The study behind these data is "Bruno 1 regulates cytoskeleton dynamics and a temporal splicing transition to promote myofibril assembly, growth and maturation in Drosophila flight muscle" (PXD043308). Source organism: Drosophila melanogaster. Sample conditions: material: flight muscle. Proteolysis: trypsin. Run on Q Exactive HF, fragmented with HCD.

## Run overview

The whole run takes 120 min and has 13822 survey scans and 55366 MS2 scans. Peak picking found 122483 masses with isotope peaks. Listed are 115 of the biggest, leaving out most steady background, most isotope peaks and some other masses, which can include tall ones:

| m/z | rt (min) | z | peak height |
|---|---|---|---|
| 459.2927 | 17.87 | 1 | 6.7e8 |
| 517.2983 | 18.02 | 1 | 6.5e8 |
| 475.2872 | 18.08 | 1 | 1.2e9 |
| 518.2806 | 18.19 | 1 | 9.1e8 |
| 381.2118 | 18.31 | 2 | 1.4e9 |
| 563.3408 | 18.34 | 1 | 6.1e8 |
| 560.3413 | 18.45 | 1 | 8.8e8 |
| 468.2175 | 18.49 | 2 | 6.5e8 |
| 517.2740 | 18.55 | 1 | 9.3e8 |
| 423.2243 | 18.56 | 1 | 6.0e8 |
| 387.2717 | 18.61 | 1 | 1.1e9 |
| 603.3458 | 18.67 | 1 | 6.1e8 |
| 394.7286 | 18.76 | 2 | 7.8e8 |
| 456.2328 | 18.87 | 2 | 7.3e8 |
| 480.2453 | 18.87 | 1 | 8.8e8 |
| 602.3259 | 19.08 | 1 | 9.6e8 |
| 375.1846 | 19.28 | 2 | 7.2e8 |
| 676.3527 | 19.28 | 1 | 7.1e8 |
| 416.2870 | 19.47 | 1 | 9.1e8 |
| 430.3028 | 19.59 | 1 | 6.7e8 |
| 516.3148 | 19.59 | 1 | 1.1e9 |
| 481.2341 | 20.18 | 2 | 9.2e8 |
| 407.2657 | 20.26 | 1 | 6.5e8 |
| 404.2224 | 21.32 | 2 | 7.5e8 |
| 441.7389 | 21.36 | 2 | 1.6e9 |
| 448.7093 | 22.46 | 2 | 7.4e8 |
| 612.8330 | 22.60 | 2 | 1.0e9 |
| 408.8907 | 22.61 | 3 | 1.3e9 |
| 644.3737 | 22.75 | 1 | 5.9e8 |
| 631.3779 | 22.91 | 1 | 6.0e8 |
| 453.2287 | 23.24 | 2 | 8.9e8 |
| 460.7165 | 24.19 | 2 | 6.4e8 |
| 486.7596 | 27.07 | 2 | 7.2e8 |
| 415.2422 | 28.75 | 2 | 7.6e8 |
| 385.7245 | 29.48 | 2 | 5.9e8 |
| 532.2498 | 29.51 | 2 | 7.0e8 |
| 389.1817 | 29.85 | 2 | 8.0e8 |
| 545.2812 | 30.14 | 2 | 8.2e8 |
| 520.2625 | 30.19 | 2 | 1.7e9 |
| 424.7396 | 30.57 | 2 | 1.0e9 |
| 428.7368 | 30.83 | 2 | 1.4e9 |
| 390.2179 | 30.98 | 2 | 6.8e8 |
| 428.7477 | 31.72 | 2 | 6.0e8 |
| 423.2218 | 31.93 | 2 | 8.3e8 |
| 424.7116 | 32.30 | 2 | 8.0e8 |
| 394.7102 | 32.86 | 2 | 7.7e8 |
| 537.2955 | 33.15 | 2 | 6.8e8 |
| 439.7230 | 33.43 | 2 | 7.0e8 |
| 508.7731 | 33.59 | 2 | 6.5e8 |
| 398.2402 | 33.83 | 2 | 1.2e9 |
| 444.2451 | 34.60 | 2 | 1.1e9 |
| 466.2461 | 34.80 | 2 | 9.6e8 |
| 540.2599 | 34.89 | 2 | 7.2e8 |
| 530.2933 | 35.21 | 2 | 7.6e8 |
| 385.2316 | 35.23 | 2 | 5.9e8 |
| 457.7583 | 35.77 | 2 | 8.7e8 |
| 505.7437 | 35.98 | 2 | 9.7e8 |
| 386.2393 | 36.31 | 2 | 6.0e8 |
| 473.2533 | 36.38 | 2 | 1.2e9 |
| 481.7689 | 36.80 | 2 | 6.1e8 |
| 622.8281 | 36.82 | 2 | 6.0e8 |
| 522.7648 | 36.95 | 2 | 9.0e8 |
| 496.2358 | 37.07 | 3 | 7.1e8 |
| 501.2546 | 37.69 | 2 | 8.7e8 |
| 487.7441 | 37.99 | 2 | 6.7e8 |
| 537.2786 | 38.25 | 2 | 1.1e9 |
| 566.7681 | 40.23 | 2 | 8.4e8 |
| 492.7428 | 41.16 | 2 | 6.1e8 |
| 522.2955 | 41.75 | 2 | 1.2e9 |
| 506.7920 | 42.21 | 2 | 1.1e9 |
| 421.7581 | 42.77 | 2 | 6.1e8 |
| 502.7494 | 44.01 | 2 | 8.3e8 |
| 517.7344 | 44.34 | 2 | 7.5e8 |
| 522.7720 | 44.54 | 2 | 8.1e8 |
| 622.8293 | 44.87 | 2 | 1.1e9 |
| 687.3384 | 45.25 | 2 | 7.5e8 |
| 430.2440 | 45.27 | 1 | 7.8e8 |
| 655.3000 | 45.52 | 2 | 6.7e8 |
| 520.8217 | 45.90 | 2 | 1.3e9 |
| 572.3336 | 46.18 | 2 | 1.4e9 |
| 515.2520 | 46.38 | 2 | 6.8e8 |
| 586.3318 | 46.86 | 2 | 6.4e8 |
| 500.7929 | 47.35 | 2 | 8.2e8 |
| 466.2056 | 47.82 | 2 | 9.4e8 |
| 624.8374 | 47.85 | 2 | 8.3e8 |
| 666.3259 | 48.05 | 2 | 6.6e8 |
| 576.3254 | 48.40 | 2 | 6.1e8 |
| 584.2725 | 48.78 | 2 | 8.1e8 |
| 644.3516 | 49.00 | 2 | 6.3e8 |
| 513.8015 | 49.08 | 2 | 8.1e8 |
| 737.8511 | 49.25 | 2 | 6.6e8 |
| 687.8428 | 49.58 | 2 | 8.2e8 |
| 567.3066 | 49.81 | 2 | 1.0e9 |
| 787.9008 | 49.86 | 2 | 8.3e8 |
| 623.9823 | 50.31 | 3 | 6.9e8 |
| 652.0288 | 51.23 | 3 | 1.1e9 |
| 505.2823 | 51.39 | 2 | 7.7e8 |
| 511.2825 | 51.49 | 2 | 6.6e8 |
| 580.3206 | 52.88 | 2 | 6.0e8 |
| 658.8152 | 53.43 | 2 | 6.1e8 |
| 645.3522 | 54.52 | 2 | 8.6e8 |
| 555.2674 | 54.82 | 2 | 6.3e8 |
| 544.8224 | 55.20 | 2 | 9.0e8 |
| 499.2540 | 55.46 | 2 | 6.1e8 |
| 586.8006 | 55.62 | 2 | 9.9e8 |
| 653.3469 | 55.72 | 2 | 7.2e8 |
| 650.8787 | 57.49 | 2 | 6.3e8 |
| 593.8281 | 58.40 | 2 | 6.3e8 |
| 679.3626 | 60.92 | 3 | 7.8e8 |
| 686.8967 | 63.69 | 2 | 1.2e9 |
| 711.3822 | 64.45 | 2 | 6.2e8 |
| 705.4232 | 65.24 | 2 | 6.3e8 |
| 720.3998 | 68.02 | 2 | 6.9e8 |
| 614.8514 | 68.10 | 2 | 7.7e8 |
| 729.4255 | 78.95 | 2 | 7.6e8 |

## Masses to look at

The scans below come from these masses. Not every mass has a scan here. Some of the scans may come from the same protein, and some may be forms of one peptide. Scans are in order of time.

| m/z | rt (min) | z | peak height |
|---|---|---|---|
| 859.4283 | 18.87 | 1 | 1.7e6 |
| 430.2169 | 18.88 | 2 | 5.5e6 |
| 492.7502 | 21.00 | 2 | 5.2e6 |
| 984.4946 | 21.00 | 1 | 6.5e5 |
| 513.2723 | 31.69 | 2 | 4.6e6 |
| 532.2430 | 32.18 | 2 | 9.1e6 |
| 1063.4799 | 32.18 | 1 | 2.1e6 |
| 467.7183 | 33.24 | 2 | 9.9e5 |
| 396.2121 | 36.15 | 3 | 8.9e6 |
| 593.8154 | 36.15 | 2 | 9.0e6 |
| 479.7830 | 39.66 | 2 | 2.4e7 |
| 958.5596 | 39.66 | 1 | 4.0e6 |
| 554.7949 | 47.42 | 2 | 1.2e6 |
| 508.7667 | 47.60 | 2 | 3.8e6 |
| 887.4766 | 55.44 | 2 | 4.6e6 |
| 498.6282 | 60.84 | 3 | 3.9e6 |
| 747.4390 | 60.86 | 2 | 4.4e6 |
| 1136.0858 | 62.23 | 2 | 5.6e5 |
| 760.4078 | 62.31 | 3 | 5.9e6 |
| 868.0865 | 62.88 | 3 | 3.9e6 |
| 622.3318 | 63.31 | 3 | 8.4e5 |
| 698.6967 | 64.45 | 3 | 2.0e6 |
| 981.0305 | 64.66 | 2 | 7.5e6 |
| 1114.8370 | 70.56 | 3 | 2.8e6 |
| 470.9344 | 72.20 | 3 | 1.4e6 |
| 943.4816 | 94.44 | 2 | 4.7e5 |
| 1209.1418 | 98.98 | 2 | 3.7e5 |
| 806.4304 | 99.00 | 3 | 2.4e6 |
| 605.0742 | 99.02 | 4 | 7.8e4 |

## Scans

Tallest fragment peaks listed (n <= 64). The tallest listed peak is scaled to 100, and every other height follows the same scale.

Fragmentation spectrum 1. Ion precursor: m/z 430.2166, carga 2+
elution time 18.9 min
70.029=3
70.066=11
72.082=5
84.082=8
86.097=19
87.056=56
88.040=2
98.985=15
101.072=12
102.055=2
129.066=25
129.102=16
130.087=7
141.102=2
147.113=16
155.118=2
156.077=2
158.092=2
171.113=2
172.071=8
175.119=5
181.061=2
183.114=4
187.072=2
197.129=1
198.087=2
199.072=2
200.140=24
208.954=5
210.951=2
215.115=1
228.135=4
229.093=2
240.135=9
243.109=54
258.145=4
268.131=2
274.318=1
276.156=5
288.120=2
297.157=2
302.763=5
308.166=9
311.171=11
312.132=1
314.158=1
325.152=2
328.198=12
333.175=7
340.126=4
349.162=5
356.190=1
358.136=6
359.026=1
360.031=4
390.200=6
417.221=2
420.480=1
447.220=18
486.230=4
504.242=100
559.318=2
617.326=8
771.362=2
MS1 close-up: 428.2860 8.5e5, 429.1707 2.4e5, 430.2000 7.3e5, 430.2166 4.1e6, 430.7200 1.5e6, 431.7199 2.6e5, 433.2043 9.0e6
Suggested sequence: AGNIGGGGEK
How sure: 99%
Alternatives: none found
Source protein: Large ribosomal subunit protein uL3m (mRpL3, Q8MRV7)
Fragment matches: 504.242 = y6, 87.056 = imm(N), 243.109 = b3, 129.066 = b2, 200.140 = int. NI-CO, 86.097 = imm(L/I), 447.220 = y5, 129.102 = y1-H2O, 147.113 = y1, 328.198 = a4, 101.072 = a2, 617.326 = y7, 172.071 = int. GN, 84.082 = imm(K-NH3), 130.087 = y1-NH3, 333.175 = y3, 390.200 = y4, 276.156 = y2, 258.145 = y2-H2O, 228.135 = int. NI, 486.230 = y6-H2O, 229.093 = int. GGGG, 771.362 = y9-NH3, 187.072 = int. GE, 102.055 = imm(E), 171.113 = int. IG, 356.190 = b4, 215.115 = a3

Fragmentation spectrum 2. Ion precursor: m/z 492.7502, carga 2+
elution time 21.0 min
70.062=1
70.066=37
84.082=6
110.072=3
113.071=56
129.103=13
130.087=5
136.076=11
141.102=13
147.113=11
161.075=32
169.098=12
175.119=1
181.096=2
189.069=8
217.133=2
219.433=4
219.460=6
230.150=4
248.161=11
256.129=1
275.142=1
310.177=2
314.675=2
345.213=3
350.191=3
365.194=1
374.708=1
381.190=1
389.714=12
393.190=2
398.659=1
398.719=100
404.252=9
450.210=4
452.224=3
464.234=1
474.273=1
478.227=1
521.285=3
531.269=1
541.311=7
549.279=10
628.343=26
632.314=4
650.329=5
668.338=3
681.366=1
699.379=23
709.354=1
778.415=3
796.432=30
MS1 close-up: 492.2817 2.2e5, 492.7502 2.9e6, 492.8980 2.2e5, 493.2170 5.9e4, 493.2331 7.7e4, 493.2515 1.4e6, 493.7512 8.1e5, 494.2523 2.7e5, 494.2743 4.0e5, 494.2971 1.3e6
Suggested sequence: GMPASHGVTK
How sure: 99%
Alternatives: none found
Source protein: Large ribosomal subunit protein uL3m (mRpL3, Q8MRV7)
Fragment matches: 398.719 = y8++, 70.066 = imm(P), 161.075 = a2, 796.432 = y8, 628.343 = y6, 699.379 = y7, 141.102 = int. PA-CO, 129.103 = y1-H2O, 389.714 = y8-H2O++, 169.098 = int. PA, 147.113 = y1, 248.161 = y2, 549.279 = int. PASHGV, 404.252 = y4, 189.069 = b2, 541.311 = y5, 84.082 = imm(K-NH3), 130.087 = y1-NH3, 450.210 = int. PASHG, 230.150 = y2-H2O, 110.072 = imm(H), 778.415 = y8-H2O, 350.191 = y7++, 393.190 = int. PASH, 314.675 = y6++, 381.190 = int. SHGV, 256.129 = int. PAS, 681.366 = y7-H2O

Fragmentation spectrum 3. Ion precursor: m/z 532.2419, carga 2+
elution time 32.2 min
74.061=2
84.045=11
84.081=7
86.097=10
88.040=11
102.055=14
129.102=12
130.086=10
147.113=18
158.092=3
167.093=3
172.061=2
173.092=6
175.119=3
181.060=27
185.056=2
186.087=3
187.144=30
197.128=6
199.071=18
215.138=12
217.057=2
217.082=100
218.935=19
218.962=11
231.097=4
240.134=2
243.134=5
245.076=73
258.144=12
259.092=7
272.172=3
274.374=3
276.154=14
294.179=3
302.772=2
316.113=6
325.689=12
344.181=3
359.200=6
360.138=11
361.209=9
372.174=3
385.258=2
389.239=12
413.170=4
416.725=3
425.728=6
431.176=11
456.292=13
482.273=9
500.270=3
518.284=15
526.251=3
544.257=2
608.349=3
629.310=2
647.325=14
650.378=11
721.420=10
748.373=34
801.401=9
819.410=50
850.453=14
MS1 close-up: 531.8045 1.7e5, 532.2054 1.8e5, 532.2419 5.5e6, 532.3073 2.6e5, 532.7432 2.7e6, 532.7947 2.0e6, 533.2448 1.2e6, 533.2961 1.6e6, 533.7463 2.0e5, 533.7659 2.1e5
Suggested sequence: DEATEEIEK
How sure: 99%
Alternatives: none found
Source protein: V-type proton ATPase subunit G (Vha13, Q9XZH6)
Fragment matches: 217.082 = a2, 245.076 = b2, 819.410 = y7, 748.373 = y6, 147.113 = y1, 518.284 = y4, 102.055 = imm(E), 647.325 = y5, 276.154 = y2, 215.138 = int. EI-CO, 129.102 = y1-H2O, 389.239 = y3, 258.144 = y2-H2O, 84.045 = imm(E-H2O), 88.040 = a1, 431.176 = int. EATE, 360.138 = int. TEE, 86.097 = imm(L/I), 130.086 = y1-NH3, 801.401 = y7-H2O, 84.081 = imm(K-NH3), 259.092 = int. EE, 316.113 = b3, 173.092 = int. AT, 243.134 = int. EI, 231.097 = int. TE, 500.270 = y4-H2O, 372.174 = int. EEI, 74.061 = imm(T), 629.310 = y5-H2O

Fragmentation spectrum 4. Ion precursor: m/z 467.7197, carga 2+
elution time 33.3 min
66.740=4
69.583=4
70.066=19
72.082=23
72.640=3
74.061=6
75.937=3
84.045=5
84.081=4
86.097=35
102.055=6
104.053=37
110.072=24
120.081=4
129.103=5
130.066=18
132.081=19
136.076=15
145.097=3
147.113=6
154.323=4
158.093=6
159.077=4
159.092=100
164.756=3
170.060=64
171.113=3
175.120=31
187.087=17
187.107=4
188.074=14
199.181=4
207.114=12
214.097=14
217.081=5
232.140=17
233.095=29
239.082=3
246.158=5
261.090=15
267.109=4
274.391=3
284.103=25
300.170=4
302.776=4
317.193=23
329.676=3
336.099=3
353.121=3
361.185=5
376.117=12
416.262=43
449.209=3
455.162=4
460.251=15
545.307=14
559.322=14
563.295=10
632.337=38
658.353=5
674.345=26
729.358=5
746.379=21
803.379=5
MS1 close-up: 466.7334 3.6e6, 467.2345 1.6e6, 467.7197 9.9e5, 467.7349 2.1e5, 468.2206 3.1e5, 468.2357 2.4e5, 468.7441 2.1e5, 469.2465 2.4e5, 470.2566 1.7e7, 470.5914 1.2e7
Suggested sequence: MEDVVEGR
How sure: 99%
Alternatives: none found
Source protein: Aquaporin (AQP, Q7KY01)
Fragment matches: 104.053 = imm(M), 175.120 = y1, 233.095 = a2, 674.345 = y6, 72.082 = imm(V), 232.140 = y2, 460.251 = y4, 261.090 = b2, 559.322 = y5, 376.117 = b3, 158.093 = y1-NH3, 102.055 = imm(E), 84.045 = imm(E-H2O), 361.185 = y3, 803.379 = y7

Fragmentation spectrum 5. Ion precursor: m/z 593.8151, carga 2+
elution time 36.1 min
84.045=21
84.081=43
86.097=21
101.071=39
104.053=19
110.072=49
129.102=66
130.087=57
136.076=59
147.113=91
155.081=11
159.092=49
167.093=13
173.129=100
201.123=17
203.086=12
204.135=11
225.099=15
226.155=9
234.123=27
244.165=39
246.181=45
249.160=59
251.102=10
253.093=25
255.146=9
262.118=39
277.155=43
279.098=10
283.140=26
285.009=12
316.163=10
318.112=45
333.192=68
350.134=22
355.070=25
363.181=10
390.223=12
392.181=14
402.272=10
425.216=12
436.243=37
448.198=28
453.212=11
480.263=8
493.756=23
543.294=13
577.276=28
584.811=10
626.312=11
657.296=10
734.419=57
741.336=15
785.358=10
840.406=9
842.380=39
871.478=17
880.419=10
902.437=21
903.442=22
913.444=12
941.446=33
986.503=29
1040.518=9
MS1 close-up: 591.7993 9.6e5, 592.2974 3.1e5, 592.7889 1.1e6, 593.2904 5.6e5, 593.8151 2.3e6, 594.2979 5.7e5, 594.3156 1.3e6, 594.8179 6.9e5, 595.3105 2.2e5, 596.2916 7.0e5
Suggested sequence: TVDHGFQGVVK
How sure: 99%
Alternatives: none found
Source protein: Large ribosomal subunit protein uL3m (mRpL3, Q8MRV7)
Fragment matches: 173.129 = a2, 147.113 = y1, 129.102 = y1-H2O, 130.087 = y1-NH3, 734.419 = y7, 110.072 = imm(H), 246.181 = y2, 84.081 = imm(K-NH3), 842.380 = b8, 101.071 = imm(Q), 436.243 = y8++, 941.446 = b9, 986.503 = y9, 493.756 = y9++, 84.045 = imm(Q-NH3), 871.478 = y8, 201.123 = b2, 543.294 = y10++, 425.216 = a4, 453.212 = b4, 785.358 = b7, 657.296 = b6, 584.811 = p-H2O++, 402.272 = y4, 1040.518 = b10

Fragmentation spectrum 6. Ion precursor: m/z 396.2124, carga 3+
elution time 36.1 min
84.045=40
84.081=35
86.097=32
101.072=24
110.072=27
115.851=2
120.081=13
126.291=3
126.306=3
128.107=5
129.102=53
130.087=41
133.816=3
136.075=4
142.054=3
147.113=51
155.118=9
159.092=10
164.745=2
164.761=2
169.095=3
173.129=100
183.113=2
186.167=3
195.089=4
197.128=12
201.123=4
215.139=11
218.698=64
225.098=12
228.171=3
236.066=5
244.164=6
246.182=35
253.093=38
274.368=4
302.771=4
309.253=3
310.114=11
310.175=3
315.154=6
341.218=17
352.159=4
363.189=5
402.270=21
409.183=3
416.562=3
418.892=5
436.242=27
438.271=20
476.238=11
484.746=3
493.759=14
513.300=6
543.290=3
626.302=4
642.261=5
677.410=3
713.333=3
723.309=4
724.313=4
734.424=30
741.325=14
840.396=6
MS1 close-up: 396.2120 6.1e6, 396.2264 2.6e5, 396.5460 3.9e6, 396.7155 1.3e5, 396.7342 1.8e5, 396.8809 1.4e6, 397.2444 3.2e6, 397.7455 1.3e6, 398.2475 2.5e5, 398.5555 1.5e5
Same neutral mass as scan 5, in a different charge state and at about the same time. Shared peaks include that scan's b2, y1, y2, y4, y7, y8++, y9++ and y10++.
Suggested sequence: TVDHGFQGVVK
How sure: 99%
Alternatives: none found
Source protein: Large ribosomal subunit protein uL3m (mRpL3, Q8MRV7)
Fragment matches: 173.129 = y3++, 129.102 = y1-H2O, 147.113 = y1, 130.087 = y1-NH3, 84.045 = imm(Q-NH3), 253.093 = int. DH, 84.081 = imm(K-NH3), 246.182 = y2, 734.424 = y7, 110.072 = imm(H), 436.242 = y8++, 101.072 = imm(Q), 402.270 = y4, 493.759 = y9++, 120.081 = imm(F), 225.098 = int. DH-CO, 310.114 = int. DHG, 513.300 = y5-NH3, 201.123 = b2, 195.089 = int. HG, 484.746 = y9-H2O++, 677.410 = y6, 228.171 = y2-H2O, 543.290 = y10++, 409.183 = int. VDHG, 183.113 = b2-H2O

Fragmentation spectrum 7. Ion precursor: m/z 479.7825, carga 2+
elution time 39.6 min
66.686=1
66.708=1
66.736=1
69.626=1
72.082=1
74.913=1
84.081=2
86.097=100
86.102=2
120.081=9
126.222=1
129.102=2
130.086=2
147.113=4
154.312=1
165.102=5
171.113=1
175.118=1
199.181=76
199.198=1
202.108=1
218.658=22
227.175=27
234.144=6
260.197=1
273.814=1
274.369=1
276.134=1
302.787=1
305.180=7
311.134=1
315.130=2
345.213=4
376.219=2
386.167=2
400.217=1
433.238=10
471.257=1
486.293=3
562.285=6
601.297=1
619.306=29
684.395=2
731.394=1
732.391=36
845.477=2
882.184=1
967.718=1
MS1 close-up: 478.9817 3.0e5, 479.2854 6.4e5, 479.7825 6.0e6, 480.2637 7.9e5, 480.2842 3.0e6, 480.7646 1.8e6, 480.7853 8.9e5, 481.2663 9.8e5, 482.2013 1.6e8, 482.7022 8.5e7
Suggested sequence: LLLGEGAASK
How sure: 99%
Alternatives: none found
Source protein: Aquaporin (AQP, Q7KY01)
Fragment matches: 86.097 = imm(L/I), 199.181 = a2, 732.391 = y8, 619.306 = y7, 227.175 = b2, 433.238 = y5, 305.180 = y3, 562.285 = y6, 234.144 = y2, 147.113 = y1, 84.081 = imm(K-NH3), 129.102 = y1-H2O, 376.219 = y4, 845.477 = y9, 315.130 = int. GEGA, 130.086 = y1-NH3, 171.113 = int. LG, 601.297 = y7-H2O

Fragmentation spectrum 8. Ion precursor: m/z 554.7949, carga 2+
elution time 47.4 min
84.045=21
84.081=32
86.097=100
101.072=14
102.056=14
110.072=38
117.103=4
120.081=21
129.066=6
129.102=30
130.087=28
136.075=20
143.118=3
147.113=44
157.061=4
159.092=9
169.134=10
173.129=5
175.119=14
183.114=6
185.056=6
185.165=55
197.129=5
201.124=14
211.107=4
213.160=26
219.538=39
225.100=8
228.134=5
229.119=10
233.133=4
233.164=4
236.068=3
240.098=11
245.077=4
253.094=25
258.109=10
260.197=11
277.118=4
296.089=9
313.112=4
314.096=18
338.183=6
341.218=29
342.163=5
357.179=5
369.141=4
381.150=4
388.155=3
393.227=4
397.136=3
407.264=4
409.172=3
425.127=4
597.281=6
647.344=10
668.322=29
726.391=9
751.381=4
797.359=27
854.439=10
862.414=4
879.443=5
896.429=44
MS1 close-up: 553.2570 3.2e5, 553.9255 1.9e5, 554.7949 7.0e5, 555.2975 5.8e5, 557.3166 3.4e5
Suggested sequence: LVVEAMQYR
How sure: 99%
Alternatives: none found
Source protein: Cytochrome P450 9b2 (Cyp9b2, Q9V4I1)
Fragment matches: 86.097 = imm(L/I), 185.165 = a2, 896.429 = y7, 668.322 = y5, 797.359 = y6, 213.160 = b2, 84.045 = imm(E-H2O), 136.075 = imm(Y), 101.072 = imm(Q), 175.119 = y1, 102.056 = imm(E), 597.281 = y4, 338.183 = y2

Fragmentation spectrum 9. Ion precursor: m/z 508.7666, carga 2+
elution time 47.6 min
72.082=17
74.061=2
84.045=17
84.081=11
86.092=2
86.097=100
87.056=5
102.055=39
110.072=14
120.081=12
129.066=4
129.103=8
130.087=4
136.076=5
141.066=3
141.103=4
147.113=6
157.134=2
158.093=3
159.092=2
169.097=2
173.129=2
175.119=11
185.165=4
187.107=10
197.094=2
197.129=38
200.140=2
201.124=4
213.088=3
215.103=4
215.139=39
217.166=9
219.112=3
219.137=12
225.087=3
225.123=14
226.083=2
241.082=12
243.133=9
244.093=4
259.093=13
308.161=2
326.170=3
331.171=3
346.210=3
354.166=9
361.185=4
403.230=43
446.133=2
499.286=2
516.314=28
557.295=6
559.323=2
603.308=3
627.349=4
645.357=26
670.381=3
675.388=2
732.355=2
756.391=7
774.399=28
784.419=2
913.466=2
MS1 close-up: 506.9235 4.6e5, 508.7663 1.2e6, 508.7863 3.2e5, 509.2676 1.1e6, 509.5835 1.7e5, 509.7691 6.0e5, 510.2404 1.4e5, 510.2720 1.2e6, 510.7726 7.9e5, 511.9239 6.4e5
Suggested sequence: ELEEDILR
How sure: 99%
Alternatives: none found
Source protein: MIP25022p1 (St2, Q9VHH0)
Fragment matches: 86.097 = imm(L/I), 102.055 = a1, 215.139 = a2, 774.399 = y6, 516.314 = y4, 645.357 = y5, 84.045 = imm(E-H2O), 225.123 = b2-H2O, 259.093 = int. EE, 241.082 = int. EE-H2O, 175.119 = y1, 243.133 = b2, 354.166 = b3-H2O, 756.391 = y6-H2O, 627.349 = y5-H2O, 158.093 = y1-NH3, 499.286 = y4-NH3

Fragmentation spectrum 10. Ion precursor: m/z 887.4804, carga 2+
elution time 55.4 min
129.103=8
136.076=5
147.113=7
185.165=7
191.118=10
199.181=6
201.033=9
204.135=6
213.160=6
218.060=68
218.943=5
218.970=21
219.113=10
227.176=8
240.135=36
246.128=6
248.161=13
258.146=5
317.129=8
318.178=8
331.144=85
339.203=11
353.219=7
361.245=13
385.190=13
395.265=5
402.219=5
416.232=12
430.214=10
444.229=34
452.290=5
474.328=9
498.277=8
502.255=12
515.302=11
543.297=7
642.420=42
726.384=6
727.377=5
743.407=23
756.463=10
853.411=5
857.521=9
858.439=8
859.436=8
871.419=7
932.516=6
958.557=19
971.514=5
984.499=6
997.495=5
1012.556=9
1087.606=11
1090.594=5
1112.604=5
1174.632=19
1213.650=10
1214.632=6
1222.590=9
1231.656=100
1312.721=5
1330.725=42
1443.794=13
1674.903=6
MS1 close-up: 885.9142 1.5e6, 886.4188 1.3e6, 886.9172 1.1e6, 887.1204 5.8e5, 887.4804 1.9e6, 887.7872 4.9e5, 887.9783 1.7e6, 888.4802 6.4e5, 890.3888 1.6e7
Suggested sequence: GC[+57.0215]ILVGSETTNPALLTK
How sure: 90%
Alternatives: none found
Source protein: Large ribosomal subunit protein uL3m (mRpL3, Q8MRV7)
Fragment matches: 1231.656 = y12, 331.144 = b3, 218.060 = b2, 642.420 = y6, 1330.725 = y13, 444.229 = b4, 1174.632 = y11, 958.557 = y9, 248.161 = y2, 361.245 = y3, 416.232 = a4, 515.302 = a5, 1087.606 = y10, 756.463 = y7, 1213.650 = y12-H2O, 474.328 = y4, 227.176 = int. IL, 129.103 = y1-H2O, 543.297 = b5, 185.165 = int. LV-CO, 147.113 = y1, 1214.632 = y12-NH3, 213.160 = int. LV, 199.181 = int. IL-CO, 395.265 = int. PALL, 1312.721 = y13-H2O

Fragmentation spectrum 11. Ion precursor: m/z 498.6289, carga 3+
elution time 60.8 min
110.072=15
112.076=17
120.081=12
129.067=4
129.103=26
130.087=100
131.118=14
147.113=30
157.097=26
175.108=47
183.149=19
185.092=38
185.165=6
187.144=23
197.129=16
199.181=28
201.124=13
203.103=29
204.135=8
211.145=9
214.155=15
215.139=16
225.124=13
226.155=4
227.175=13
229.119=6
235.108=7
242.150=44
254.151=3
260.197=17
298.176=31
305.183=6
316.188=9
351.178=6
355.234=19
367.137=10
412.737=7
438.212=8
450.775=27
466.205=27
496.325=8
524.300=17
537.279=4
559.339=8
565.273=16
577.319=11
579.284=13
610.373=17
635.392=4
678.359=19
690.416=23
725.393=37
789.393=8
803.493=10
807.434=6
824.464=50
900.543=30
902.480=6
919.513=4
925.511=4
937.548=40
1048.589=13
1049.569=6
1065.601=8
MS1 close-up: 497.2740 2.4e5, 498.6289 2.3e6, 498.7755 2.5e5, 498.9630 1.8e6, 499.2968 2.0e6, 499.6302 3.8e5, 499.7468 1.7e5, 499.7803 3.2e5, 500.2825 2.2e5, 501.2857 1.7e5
Suggested sequence: TTLLQIVDNHVIK
How sure: 99%
Alternatives: none found
Source protein: Large ribosomal subunit protein uL3m (mRpL3, Q8MRV7)
Fragment matches: 130.087 = y1-NH3, 824.464 = y7, 175.108 = a2, 242.150 = int. LQ, 937.548 = y8, 185.092 = b2-H2O, 725.393 = y6, 298.176 = b3-H2O, 147.113 = y1, 203.103 = b2, 199.181 = int. LL-CO, 466.205 = int. VDNH, 129.103 = y1-H2O, 187.144 = int. TL-CO, 355.234 = int. LLQ, 260.197 = y2, 524.300 = y9-H2O++, 610.373 = y5, 197.129 = int. TL-H2O, 215.139 = int. TL, 214.155 = int. LQ-CO, 110.072 = imm(H), 227.175 = int. LL, 1048.589 = y9-NH3, 367.137 = int. DNH, 316.188 = b3, 496.325 = y4, 1065.601 = y9, 412.737 = y7++, 351.178 = int. NHV, 807.434 = y7-NH3

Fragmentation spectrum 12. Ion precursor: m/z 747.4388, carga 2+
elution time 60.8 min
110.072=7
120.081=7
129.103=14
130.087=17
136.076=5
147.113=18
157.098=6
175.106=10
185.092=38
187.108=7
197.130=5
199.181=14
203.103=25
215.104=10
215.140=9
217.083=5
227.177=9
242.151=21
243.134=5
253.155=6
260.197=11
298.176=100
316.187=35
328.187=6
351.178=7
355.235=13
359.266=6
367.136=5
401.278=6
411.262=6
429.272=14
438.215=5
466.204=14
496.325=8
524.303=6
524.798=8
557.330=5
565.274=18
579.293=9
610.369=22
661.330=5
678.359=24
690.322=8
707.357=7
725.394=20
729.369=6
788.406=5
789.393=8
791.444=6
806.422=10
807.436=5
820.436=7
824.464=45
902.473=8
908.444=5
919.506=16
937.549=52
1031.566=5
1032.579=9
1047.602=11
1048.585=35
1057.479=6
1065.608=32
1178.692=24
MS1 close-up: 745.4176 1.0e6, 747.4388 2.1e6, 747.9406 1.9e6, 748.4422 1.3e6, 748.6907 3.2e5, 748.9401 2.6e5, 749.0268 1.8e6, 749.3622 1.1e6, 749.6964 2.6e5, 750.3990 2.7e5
Same neutral mass as scan 11, in a different charge state and at about the same time. The peaks in common include that scan's y1, y2, y4, y5, y6, y7, y8 and y9.
Suggested sequence: TTLLQIVDNHVIK
How sure: 99%
Alternatives: none found
Source protein: Large ribosomal subunit protein uL3m (mRpL3, Q8MRV7)
Fragment matches: 298.176 = b3-H2O, 937.549 = y8, 824.464 = y7, 185.092 = b2-H2O, 1048.585 = y9-NH3, 316.187 = b3, 1065.608 = y9, 203.103 = b2, 1178.692 = y10, 610.369 = y5, 242.151 = int. LQ, 725.394 = y6, 147.113 = y1, 130.087 = y1-NH3, 429.272 = b4, 199.181 = int. LL-CO, 466.204 = int. VDNH, 129.103 = y1-H2O, 355.235 = int. LLQ, 260.197 = y2, 1047.602 = y9-H2O, 175.106 = a2, 215.104 = int. VD, 227.177 = int. LL, 215.140 = int. TL, 524.798 = y9-NH3++, 496.325 = y4, 110.072 = imm(H), 351.178 = int. NHV, 187.108 = int. VD-CO, 328.187 = int. IVD, 524.303 = y9-H2O++, 401.278 = a4, 411.262 = b4-H2O, 359.266 = y3, 807.436 = y7-NH3, 367.136 = int. DNH, 557.330 = b5, 197.130 = int. TL-H2O

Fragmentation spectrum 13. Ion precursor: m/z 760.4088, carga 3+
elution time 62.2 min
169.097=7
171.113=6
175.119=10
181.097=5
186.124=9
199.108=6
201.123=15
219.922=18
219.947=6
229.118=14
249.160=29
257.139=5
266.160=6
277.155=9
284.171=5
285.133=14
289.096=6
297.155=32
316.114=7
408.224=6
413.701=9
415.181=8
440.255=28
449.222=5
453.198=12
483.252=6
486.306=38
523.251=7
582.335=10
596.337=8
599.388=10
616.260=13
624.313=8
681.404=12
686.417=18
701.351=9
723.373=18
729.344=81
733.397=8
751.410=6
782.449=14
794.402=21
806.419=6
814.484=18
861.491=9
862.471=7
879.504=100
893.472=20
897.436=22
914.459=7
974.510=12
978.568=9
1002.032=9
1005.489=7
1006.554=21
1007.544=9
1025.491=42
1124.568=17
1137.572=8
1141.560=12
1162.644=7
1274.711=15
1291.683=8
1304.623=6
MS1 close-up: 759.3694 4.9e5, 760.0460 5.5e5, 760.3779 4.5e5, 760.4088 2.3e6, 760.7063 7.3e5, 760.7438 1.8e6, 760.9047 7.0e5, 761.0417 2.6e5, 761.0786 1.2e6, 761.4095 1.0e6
Suggested sequence: YIPPEEYLPAQVPTVANLHK
How sure: 90%
Alternatives: none found
Source protein: Large ribosomal subunit protein uL3m (mRpL3, Q8MRV7)
Fragment matches: 879.504 = y8, 729.344 = b6, 297.155 = int. PAQ, 249.160 = a2, 440.255 = y8++, 1274.711 = y12, 782.449 = y7, 616.260 = int. PPEEY, 681.404 = y6, 453.198 = int. PPEE, 582.335 = y5, 978.568 = y9, 701.351 = a6, 1002.032 = y18++, 277.155 = b2, 861.491 = y8-H2O, 596.337 = int. PTVANL, 862.471 = y8-NH3, 1005.489 = b8, 483.252 = int. PTVAN, 266.160 = y2-H2O, 284.171 = y2
Likely co-fragmented peptide: HFPLEVTTTDYC[+57.0215]QSLPTIR (3+, m/z 760.04): 175.119 = y1, 285.133 = b2, 486.306 = y4, 599.388 = y5, 624.313 = b5, 686.417 = y6, 974.510 = y8, 1137.572 = y9

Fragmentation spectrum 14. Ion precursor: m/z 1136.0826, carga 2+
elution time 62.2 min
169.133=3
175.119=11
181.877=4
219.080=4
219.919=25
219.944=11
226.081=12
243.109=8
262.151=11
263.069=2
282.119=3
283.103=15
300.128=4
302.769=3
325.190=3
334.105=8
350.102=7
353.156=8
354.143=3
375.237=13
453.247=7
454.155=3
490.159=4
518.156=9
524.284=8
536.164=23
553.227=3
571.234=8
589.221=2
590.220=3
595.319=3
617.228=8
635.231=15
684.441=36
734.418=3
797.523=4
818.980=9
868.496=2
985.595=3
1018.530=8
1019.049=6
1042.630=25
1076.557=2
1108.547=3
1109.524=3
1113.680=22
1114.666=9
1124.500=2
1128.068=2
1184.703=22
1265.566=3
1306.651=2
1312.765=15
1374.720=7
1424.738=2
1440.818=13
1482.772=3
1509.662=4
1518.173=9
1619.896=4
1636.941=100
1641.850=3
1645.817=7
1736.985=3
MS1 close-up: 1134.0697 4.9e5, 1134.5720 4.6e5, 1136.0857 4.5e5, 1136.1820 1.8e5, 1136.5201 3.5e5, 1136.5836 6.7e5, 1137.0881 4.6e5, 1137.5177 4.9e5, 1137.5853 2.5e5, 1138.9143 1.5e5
Suggested sequence: SDM[+15.9949]ADVPVQQAAGSTLPLVISR
How sure: 99%
Alternatives: none found
Source protein: Uncharacterized protein, isoform G (coch, M9PEU1)
Fragment matches: 1636.941 = y16, 684.441 = y6, 1042.630 = y10, 536.164 = b5, 1113.680 = y11, 1184.703 = y12, 635.231 = b6, 1312.765 = y13, 1440.818 = y14, 375.237 = y3, 175.119 = y1, 262.151 = y2, 518.156 = b5-H2O, 818.980 = y16++, 571.234 = b6-CH4SO, 617.228 = b6-H2O, 334.105 = int. DM[+15.9949]A, 524.284 = int. PVQQA, 350.102 = b3, 453.247 = int. PVQQ, 797.523 = y7, 1619.896 = y16-NH3, 219.080 = int. M[+15.9949]A, 325.190 = int. PVQ, 595.319 = int. PVQQAA, 985.595 = y9, 868.496 = y17++, 263.069 = int. DM[+15.9949]

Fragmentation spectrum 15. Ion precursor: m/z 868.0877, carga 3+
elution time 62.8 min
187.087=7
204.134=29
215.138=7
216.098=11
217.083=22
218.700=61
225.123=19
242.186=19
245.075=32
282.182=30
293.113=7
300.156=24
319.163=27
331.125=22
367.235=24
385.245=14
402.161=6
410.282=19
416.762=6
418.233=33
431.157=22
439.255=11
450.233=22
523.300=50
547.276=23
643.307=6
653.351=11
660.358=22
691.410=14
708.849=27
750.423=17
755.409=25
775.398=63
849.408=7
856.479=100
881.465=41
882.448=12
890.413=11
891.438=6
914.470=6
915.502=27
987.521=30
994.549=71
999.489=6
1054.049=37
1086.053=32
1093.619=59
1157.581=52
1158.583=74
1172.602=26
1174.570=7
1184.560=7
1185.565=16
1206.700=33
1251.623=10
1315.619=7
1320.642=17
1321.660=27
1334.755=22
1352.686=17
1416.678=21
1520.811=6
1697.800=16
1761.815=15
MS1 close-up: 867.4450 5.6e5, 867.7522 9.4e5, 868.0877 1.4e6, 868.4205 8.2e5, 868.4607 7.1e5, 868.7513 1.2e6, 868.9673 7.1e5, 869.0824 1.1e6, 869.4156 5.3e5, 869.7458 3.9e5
Suggested sequence: unknown

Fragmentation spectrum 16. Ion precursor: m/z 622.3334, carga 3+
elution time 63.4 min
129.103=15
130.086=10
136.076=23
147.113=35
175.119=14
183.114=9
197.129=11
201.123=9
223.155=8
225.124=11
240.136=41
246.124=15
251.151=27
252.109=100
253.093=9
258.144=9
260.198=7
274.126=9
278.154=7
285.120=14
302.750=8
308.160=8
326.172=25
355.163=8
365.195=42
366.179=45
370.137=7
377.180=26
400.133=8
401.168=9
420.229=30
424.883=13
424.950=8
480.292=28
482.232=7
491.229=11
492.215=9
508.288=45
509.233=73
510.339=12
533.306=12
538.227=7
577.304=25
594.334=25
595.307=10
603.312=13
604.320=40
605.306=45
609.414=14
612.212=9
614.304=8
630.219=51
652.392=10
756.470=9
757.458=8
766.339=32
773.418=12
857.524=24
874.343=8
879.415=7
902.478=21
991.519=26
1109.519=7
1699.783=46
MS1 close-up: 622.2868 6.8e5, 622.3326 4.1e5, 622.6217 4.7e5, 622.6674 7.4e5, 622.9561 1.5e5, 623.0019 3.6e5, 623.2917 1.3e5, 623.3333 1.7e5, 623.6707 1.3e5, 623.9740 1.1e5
Suggested sequence: VEHPTSDLETFVHLLK
How sure: 99%
Alternatives: none found
Source protein: Uncharacterized protein, isoform G (coch, M9PEU1)
Fragment matches: 366.179 = b3, 147.113 = y1, 766.339 = b7, 857.524 = y7, 129.103 = y1-H2O, 609.414 = y5, 510.339 = y4, 130.086 = y1-NH3, 756.470 = y6, 201.123 = a2, 1109.519 = b10, 260.198 = y2, 879.415 = b8

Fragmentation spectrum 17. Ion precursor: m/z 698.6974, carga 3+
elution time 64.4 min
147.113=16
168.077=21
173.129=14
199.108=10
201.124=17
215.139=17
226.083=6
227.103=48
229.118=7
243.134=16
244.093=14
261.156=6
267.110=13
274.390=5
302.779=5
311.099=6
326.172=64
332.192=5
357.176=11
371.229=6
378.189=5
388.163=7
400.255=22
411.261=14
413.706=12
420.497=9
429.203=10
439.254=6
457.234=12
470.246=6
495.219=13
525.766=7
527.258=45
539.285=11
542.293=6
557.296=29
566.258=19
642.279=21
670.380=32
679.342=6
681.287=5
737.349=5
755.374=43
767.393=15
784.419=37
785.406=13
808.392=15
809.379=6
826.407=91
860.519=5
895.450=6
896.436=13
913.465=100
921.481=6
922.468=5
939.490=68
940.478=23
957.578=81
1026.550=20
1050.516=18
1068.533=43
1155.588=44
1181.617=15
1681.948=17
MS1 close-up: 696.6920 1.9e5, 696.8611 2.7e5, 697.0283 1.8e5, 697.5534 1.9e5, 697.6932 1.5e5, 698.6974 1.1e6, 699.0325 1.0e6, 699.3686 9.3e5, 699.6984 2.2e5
Suggested sequence: EILDKANELEITM[+15.9949]KTVCK
How sure: 75%
Alternatives: other (25%)
Fragment matches: 913.465 = b8, 826.407 = y7, 939.490 = y8, 1155.588 = b10, 1068.533 = y9, 784.419 = b7, 670.380 = b6, 1026.550 = b9, 1050.516 = y9-H2O, 201.124 = int. TV, 215.139 = a2, 243.134 = b2, 147.113 = y1, 1181.617 = y10, 767.393 = b7-NH3, 808.392 = y7-H2O, 244.093 = int. NE, 173.129 = int. TV-CO, 896.436 = b8-NH3, 413.706 = y7++, 457.234 = b8++, 357.176 = int. NEL, 525.766 = y9-H2O++, 229.118 = int. LD, 921.481 = y8-H2O, 226.083 = int. NE-H2O, 809.379 = y7-NH3, 895.450 = b8-H2O, 470.246 = y8++, 922.468 = y8-NH3

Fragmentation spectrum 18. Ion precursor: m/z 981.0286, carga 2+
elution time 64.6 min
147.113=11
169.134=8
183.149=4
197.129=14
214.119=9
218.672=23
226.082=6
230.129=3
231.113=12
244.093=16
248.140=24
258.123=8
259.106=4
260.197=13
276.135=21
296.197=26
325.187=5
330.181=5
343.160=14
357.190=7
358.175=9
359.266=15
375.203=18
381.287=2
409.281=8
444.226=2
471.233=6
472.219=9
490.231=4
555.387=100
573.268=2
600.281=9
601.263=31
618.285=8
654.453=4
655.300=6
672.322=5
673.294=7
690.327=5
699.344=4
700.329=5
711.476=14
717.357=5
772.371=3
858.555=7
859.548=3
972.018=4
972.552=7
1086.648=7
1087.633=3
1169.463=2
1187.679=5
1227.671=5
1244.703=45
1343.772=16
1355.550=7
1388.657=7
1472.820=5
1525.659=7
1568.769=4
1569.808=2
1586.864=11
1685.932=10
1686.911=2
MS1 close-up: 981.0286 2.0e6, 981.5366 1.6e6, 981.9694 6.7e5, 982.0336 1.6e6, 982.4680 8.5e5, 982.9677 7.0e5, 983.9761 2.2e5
Suggested sequence: QFVNEVGTNNFGVPVVIK
How sure: 99%
Alternatives: none found
Source protein: Large ribosomal subunit protein uL3m (mRpL3, Q8MRV7)
Fragment matches: 555.387 = y5, 1244.703 = y12, 601.263 = b5-NH3, 296.197 = int. VPV, 248.140 = a2, 276.135 = b2, 375.203 = b3, 1343.772 = y13, 244.093 = int. NE, 359.266 = y3, 711.476 = y7, 197.129 = int. VP, 343.160 = int. VNE, 260.197 = y2, 147.113 = y1, 1586.864 = y15, 1685.932 = y16, 358.175 = b3-NH3, 472.219 = b4-NH3, 600.281 = b5-H2O, 214.119 = int. VN, 409.281 = int. PVVI, 169.134 = int. VP-CO, 618.285 = b5, 258.123 = b2-H2O, 858.555 = y8, 357.190 = b3-H2O, 1388.657 = b13-H2O, 471.233 = b4-H2O, 226.082 = int. NE-H2O, 1187.679 = y11, 1472.820 = y14, 700.329 = b6-NH3, 1227.671 = y12-NH3, 717.357 = b6, 972.018 = p-H2O++, 259.106 = b2-NH3, 699.344 = b6-H2O, 490.231 = int. FVNE, 654.453 = y6, 1569.808 = y15-NH3

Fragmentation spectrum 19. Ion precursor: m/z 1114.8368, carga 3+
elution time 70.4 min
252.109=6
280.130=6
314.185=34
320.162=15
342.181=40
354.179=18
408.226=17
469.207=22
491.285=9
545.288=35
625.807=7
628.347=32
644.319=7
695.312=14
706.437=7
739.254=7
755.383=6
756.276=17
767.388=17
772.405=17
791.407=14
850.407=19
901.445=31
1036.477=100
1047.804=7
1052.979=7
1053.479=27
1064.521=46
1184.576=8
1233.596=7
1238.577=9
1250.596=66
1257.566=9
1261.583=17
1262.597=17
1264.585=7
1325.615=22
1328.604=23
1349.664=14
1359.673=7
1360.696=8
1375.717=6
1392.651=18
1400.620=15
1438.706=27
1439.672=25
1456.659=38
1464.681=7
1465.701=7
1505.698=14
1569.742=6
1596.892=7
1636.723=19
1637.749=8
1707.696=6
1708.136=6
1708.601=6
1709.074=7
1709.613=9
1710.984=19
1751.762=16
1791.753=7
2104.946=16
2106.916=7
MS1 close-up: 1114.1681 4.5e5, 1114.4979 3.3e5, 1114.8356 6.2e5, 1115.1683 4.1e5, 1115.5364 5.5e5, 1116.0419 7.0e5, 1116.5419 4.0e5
Suggested sequence: EAPPFPTFYGEPQQDGDDVWYEQVHNFK at M+2
How sure: 85%
Alternatives: other (15%)
Source protein: Large ribosomal subunit protein uL3m (mRpL3, Q8MRV7)
Fragment matches: 1250.596 = y9, 1064.521 = y8, 342.181 = int. PPF, 545.288 = y4, 901.445 = y7, 1053.479 = y17++ isotope, 469.207 = int. TFYG, 1636.723 = y13, 354.179 = int. PQQ, 772.405 = y6, 408.226 = y3, 2104.946 = y17, 1751.762 = y14, 1349.664 = y10, 1052.979 = y17++, 625.807 = y9++, 1464.681 = y11, 280.130 = b3-H2O, 755.383 = y6-NH3

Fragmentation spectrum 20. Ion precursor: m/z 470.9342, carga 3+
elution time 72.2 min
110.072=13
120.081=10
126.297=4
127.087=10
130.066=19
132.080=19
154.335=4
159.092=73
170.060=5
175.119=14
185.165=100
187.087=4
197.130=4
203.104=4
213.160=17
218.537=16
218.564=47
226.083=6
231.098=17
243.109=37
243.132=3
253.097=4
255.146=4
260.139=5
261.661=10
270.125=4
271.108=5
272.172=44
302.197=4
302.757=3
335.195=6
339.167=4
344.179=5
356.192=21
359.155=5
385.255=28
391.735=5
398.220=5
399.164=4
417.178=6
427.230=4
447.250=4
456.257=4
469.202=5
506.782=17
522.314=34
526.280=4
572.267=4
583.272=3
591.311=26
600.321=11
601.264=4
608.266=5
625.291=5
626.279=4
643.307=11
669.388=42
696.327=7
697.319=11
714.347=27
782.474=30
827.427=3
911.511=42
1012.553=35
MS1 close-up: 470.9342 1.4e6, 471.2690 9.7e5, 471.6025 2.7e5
Suggested sequence: LVWTELFHLPR
How sure: 99%
Alternatives: none found
Source protein: RE18590p (CG13497, Q86P20)
Fragment matches: 185.165 = a2, 159.092 = imm(W), 272.172 = y2, 911.511 = y7, 669.388 = y5, 1012.553 = y8, 522.314 = y4, 782.474 = y6, 385.255 = y3, 591.311 = y9-NH3++, 213.160 = b2, 506.782 = y8++, 231.098 = int. TE, 175.119 = y1, 110.072 = imm(H), 120.081 = imm(F), 261.661 = y4++, 417.178 = int. WTE, 335.195 = y5++, 391.735 = y6++, 398.220 = int. LFH, 344.179 = int. TEL, 255.146 = y2-NH3, 447.250 = y7-H2O++, 203.104 = int. TE-CO, 399.164 = int. WTE-H2O, 456.257 = y7++, 243.132 = int. EL

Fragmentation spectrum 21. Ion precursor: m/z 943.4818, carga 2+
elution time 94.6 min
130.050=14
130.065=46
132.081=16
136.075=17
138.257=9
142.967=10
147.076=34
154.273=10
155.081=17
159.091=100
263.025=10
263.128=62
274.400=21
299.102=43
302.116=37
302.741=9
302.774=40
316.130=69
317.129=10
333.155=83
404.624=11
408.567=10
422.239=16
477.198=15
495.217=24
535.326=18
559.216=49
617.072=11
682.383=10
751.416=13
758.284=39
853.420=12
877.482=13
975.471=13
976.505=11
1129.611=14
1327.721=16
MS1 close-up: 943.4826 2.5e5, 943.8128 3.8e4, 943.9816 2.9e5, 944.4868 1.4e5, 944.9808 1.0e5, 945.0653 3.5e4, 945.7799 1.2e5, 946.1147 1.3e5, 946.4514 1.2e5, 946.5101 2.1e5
Suggested sequence: GAEPGM[+15.9949]PPLNLFSLLWQ
How sure: 60%
Alternatives: other (40%)
Source protein: Mitochondrial import receptor subunit TOM7 homolog (Tom7, Q7K036), if the peptide is right
Fragment matches: 159.091 = imm(W), 333.155 = y2, 316.130 = y2-NH3, 559.216 = b6, 302.116 = int. PGM[+15.9949], 147.076 = y1, 495.217 = b6-CH4SO, 535.326 = int. PPLNL, 1327.721 = y11, 422.239 = int. PPLN, 130.050 = y1-NH3

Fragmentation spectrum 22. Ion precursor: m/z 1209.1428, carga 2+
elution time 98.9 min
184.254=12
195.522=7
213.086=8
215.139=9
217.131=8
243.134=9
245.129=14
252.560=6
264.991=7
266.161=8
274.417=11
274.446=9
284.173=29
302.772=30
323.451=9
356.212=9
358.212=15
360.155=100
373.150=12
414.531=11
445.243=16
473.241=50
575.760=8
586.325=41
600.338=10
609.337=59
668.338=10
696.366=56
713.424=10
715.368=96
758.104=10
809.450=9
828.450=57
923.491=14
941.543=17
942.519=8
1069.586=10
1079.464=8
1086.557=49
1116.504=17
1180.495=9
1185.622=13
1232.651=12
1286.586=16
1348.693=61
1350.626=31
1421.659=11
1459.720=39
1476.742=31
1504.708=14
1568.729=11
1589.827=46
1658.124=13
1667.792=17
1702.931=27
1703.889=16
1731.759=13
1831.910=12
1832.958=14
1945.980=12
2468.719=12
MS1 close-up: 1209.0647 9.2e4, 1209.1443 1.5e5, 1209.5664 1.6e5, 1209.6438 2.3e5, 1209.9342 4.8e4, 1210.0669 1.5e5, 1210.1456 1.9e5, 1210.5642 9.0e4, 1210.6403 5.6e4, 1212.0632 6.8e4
Suggested sequence: DPFILEILQYVYNISPEVHK
How sure: 99%
Alternatives: none found
Source protein: V-type proton ATPase subunit G (Vha13, Q9XZH6)
Fragment matches: 360.155 = b3, 715.368 = b6, 1348.693 = y11, 609.337 = y5, 828.450 = b7, 696.366 = y6, 473.241 = b4, 1086.557 = y9, 1589.827 = y13, 586.325 = b5, 1459.720 = y12-NH3, 1476.742 = y12, 284.173 = y2, 1702.931 = y14, 941.543 = b8, 445.243 = a4, 1703.889 = b14-H2O, 358.212 = int. PFI, 245.129 = int. PF, 923.491 = y8, 1185.622 = y10, 1232.651 = b10, 1069.586 = b9, 600.338 = int. PFILE, 713.424 = int. PFILEI, 243.134 = int. LE, 215.139 = int. LE-CO, 809.450 = y7, 217.131 = int. PF-CO, 266.161 = y2-H2O, 213.086 = b2

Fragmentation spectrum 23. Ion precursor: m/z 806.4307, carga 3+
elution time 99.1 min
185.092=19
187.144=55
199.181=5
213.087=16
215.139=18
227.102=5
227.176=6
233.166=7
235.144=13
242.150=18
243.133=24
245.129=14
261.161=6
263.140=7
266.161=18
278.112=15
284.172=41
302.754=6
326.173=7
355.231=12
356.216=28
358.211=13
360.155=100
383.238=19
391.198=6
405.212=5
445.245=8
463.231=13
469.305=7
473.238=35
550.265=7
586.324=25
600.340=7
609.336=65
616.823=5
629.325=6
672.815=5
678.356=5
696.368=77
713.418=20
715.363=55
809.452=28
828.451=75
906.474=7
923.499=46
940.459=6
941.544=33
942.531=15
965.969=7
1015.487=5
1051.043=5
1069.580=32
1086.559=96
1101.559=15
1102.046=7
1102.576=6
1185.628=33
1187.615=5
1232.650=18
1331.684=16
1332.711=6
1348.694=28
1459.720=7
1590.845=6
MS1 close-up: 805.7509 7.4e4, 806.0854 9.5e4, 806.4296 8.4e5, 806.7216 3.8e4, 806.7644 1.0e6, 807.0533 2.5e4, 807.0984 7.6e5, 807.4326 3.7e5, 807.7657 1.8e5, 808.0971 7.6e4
The same neutral mass as scan 22, in a different charge state and at about the same time. Recurring here: scan 22's y2, y5, y6, y7, y8, y9, y10 and y11.
Suggested sequence: DPFILEILQYVYNISPEVHK
How sure: 95%
Alternatives: none found
Source protein: V-type proton ATPase subunit G (Vha13, Q9XZH6)
Fragment matches: 360.155 = b3, 1086.559 = y9, 696.368 = y6, 828.451 = b7, 609.336 = y5, 715.363 = b6, 923.499 = y8, 284.172 = y2, 473.238 = b4, 941.544 = b8, 1185.628 = y10, 1069.580 = b9, 809.452 = y7, 356.216 = int. ILE, 1348.694 = y11, 586.324 = b5, 243.133 = int. LE, 713.418 = int. PFILEI, 185.092 = a2, 383.238 = y3, 266.161 = y2-H2O, 242.150 = int. LQ, 1232.650 = b10, 215.139 = int. LE-CO, 213.087 = b2, 278.112 = int. YN, 245.129 = int. PF, 358.211 = int. PFI, 235.144 = int. YV-CO, 463.231 = int. PEVH, 355.231 = int. ILQ, 445.245 = a4, 326.173 = int. PEV, 233.166 = int. FI-CO, 263.140 = int. YV, 906.474 = y8-NH3, 600.340 = int. PFILE, 1459.720 = y12-NH3, 469.305 = int. ILEI, 227.176 = int. IL, 261.161 = int. FI, 391.198 = int. QYV, 199.181 = int. IL-CO, 678.356 = y6-H2O, 227.102 = int. PE, 405.212 = int. LQY

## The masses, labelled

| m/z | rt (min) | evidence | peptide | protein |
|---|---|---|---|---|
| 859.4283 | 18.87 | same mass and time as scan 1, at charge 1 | AGNIGGGGEK | mRpL3 |
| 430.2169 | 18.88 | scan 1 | AGNIGGGGEK | mRpL3 |
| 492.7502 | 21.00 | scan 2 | GMPASHGVTK | mRpL3 |
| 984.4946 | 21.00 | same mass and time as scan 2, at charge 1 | GMPASHGVTK | mRpL3 |
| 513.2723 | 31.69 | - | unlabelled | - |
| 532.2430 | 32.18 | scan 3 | DEATEEIEK | Vha13 |
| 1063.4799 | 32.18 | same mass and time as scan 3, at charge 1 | DEATEEIEK | Vha13 |
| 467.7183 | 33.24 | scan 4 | MEDVVEGR | AQP |
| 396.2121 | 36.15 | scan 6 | TVDHGFQGVVK | mRpL3 |
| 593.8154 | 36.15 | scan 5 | TVDHGFQGVVK | mRpL3 |
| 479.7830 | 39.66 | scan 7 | LLLGEGAASK | AQP |
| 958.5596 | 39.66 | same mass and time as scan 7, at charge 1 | LLLGEGAASK | AQP |
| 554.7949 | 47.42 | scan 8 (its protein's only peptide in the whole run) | LVVEAMQYR | Cyp9b2 (rests on one peptide) |
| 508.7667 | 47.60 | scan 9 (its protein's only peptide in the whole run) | ELEEDILR | St2 (rests on one peptide) |
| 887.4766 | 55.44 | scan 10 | GC[+57.0215]ILVGSETTNPALLTK | mRpL3 |
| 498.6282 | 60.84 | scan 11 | TTLLQIVDNHVIK | mRpL3 |
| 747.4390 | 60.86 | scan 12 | TTLLQIVDNHVIK | mRpL3 |
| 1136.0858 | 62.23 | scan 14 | SDM[+15.9949]ADVPVQQAAGSTLPLVISR | coch |
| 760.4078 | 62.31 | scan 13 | YIPPEEYLPAQVPTVANLHK | mRpL3 |
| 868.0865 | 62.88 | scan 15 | unlabelled | - |
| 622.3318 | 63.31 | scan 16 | VEHPTSDLETFVHLLK | coch |
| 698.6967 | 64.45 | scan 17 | EILDKANELEITM[+15.9949]KTVCK (uncertain) | - |
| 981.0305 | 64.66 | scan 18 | QFVNEVGTNNFGVPVVIK | mRpL3 |
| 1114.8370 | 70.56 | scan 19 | EAPPFPTFYGEPQQDGDDVWYEQVHNFK at M+2 | mRpL3 |
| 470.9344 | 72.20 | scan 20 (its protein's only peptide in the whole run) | LVWTELFHLPR | RE18590p (Q86P20) (rests on one peptide) |
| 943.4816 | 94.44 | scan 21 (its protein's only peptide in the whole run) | GAEPGM[+15.9949]PPLNLFSLLWQ (uncertain) | Tom7, if the peptide is right (rests on one peptide) |
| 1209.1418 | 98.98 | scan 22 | DPFILEILQYVYNISPEVHK | Vha13 |
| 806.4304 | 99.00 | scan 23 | DPFILEILQYVYNISPEVHK | Vha13 |
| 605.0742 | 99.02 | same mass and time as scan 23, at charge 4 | DPFILEILQYVYNISPEVHK | Vha13 |

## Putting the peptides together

- Scans 1, 2, 5, 6, 10, 11, 12, 13, 18 and 19: 8 peptides of Large ribosomal subunit protein uL3m (mRpL3, Q8MRV7). These scans cover residues 60-77, 122-154, 156-172, 223-233, 239-248, 253-262 and 326-353 of its 362 residues.
- Scans 3, 22 and 23: 2 peptides of V-type proton ATPase subunit G (Vha13, Q9XZH6). These scans cover residues 38-46 and 93-112 of its 117 residues.
- Scans 4 and 7: 2 peptides of Aquaporin (AQP, Q7KY01). These scans cover residues 95-102 and 263-272 of its 276 residues.
- Scans 14 and 16: 2 peptides of Uncharacterized protein, isoform G (coch, M9PEU1). These scans cover residues 116-137 and 156-171 of its 572 residues.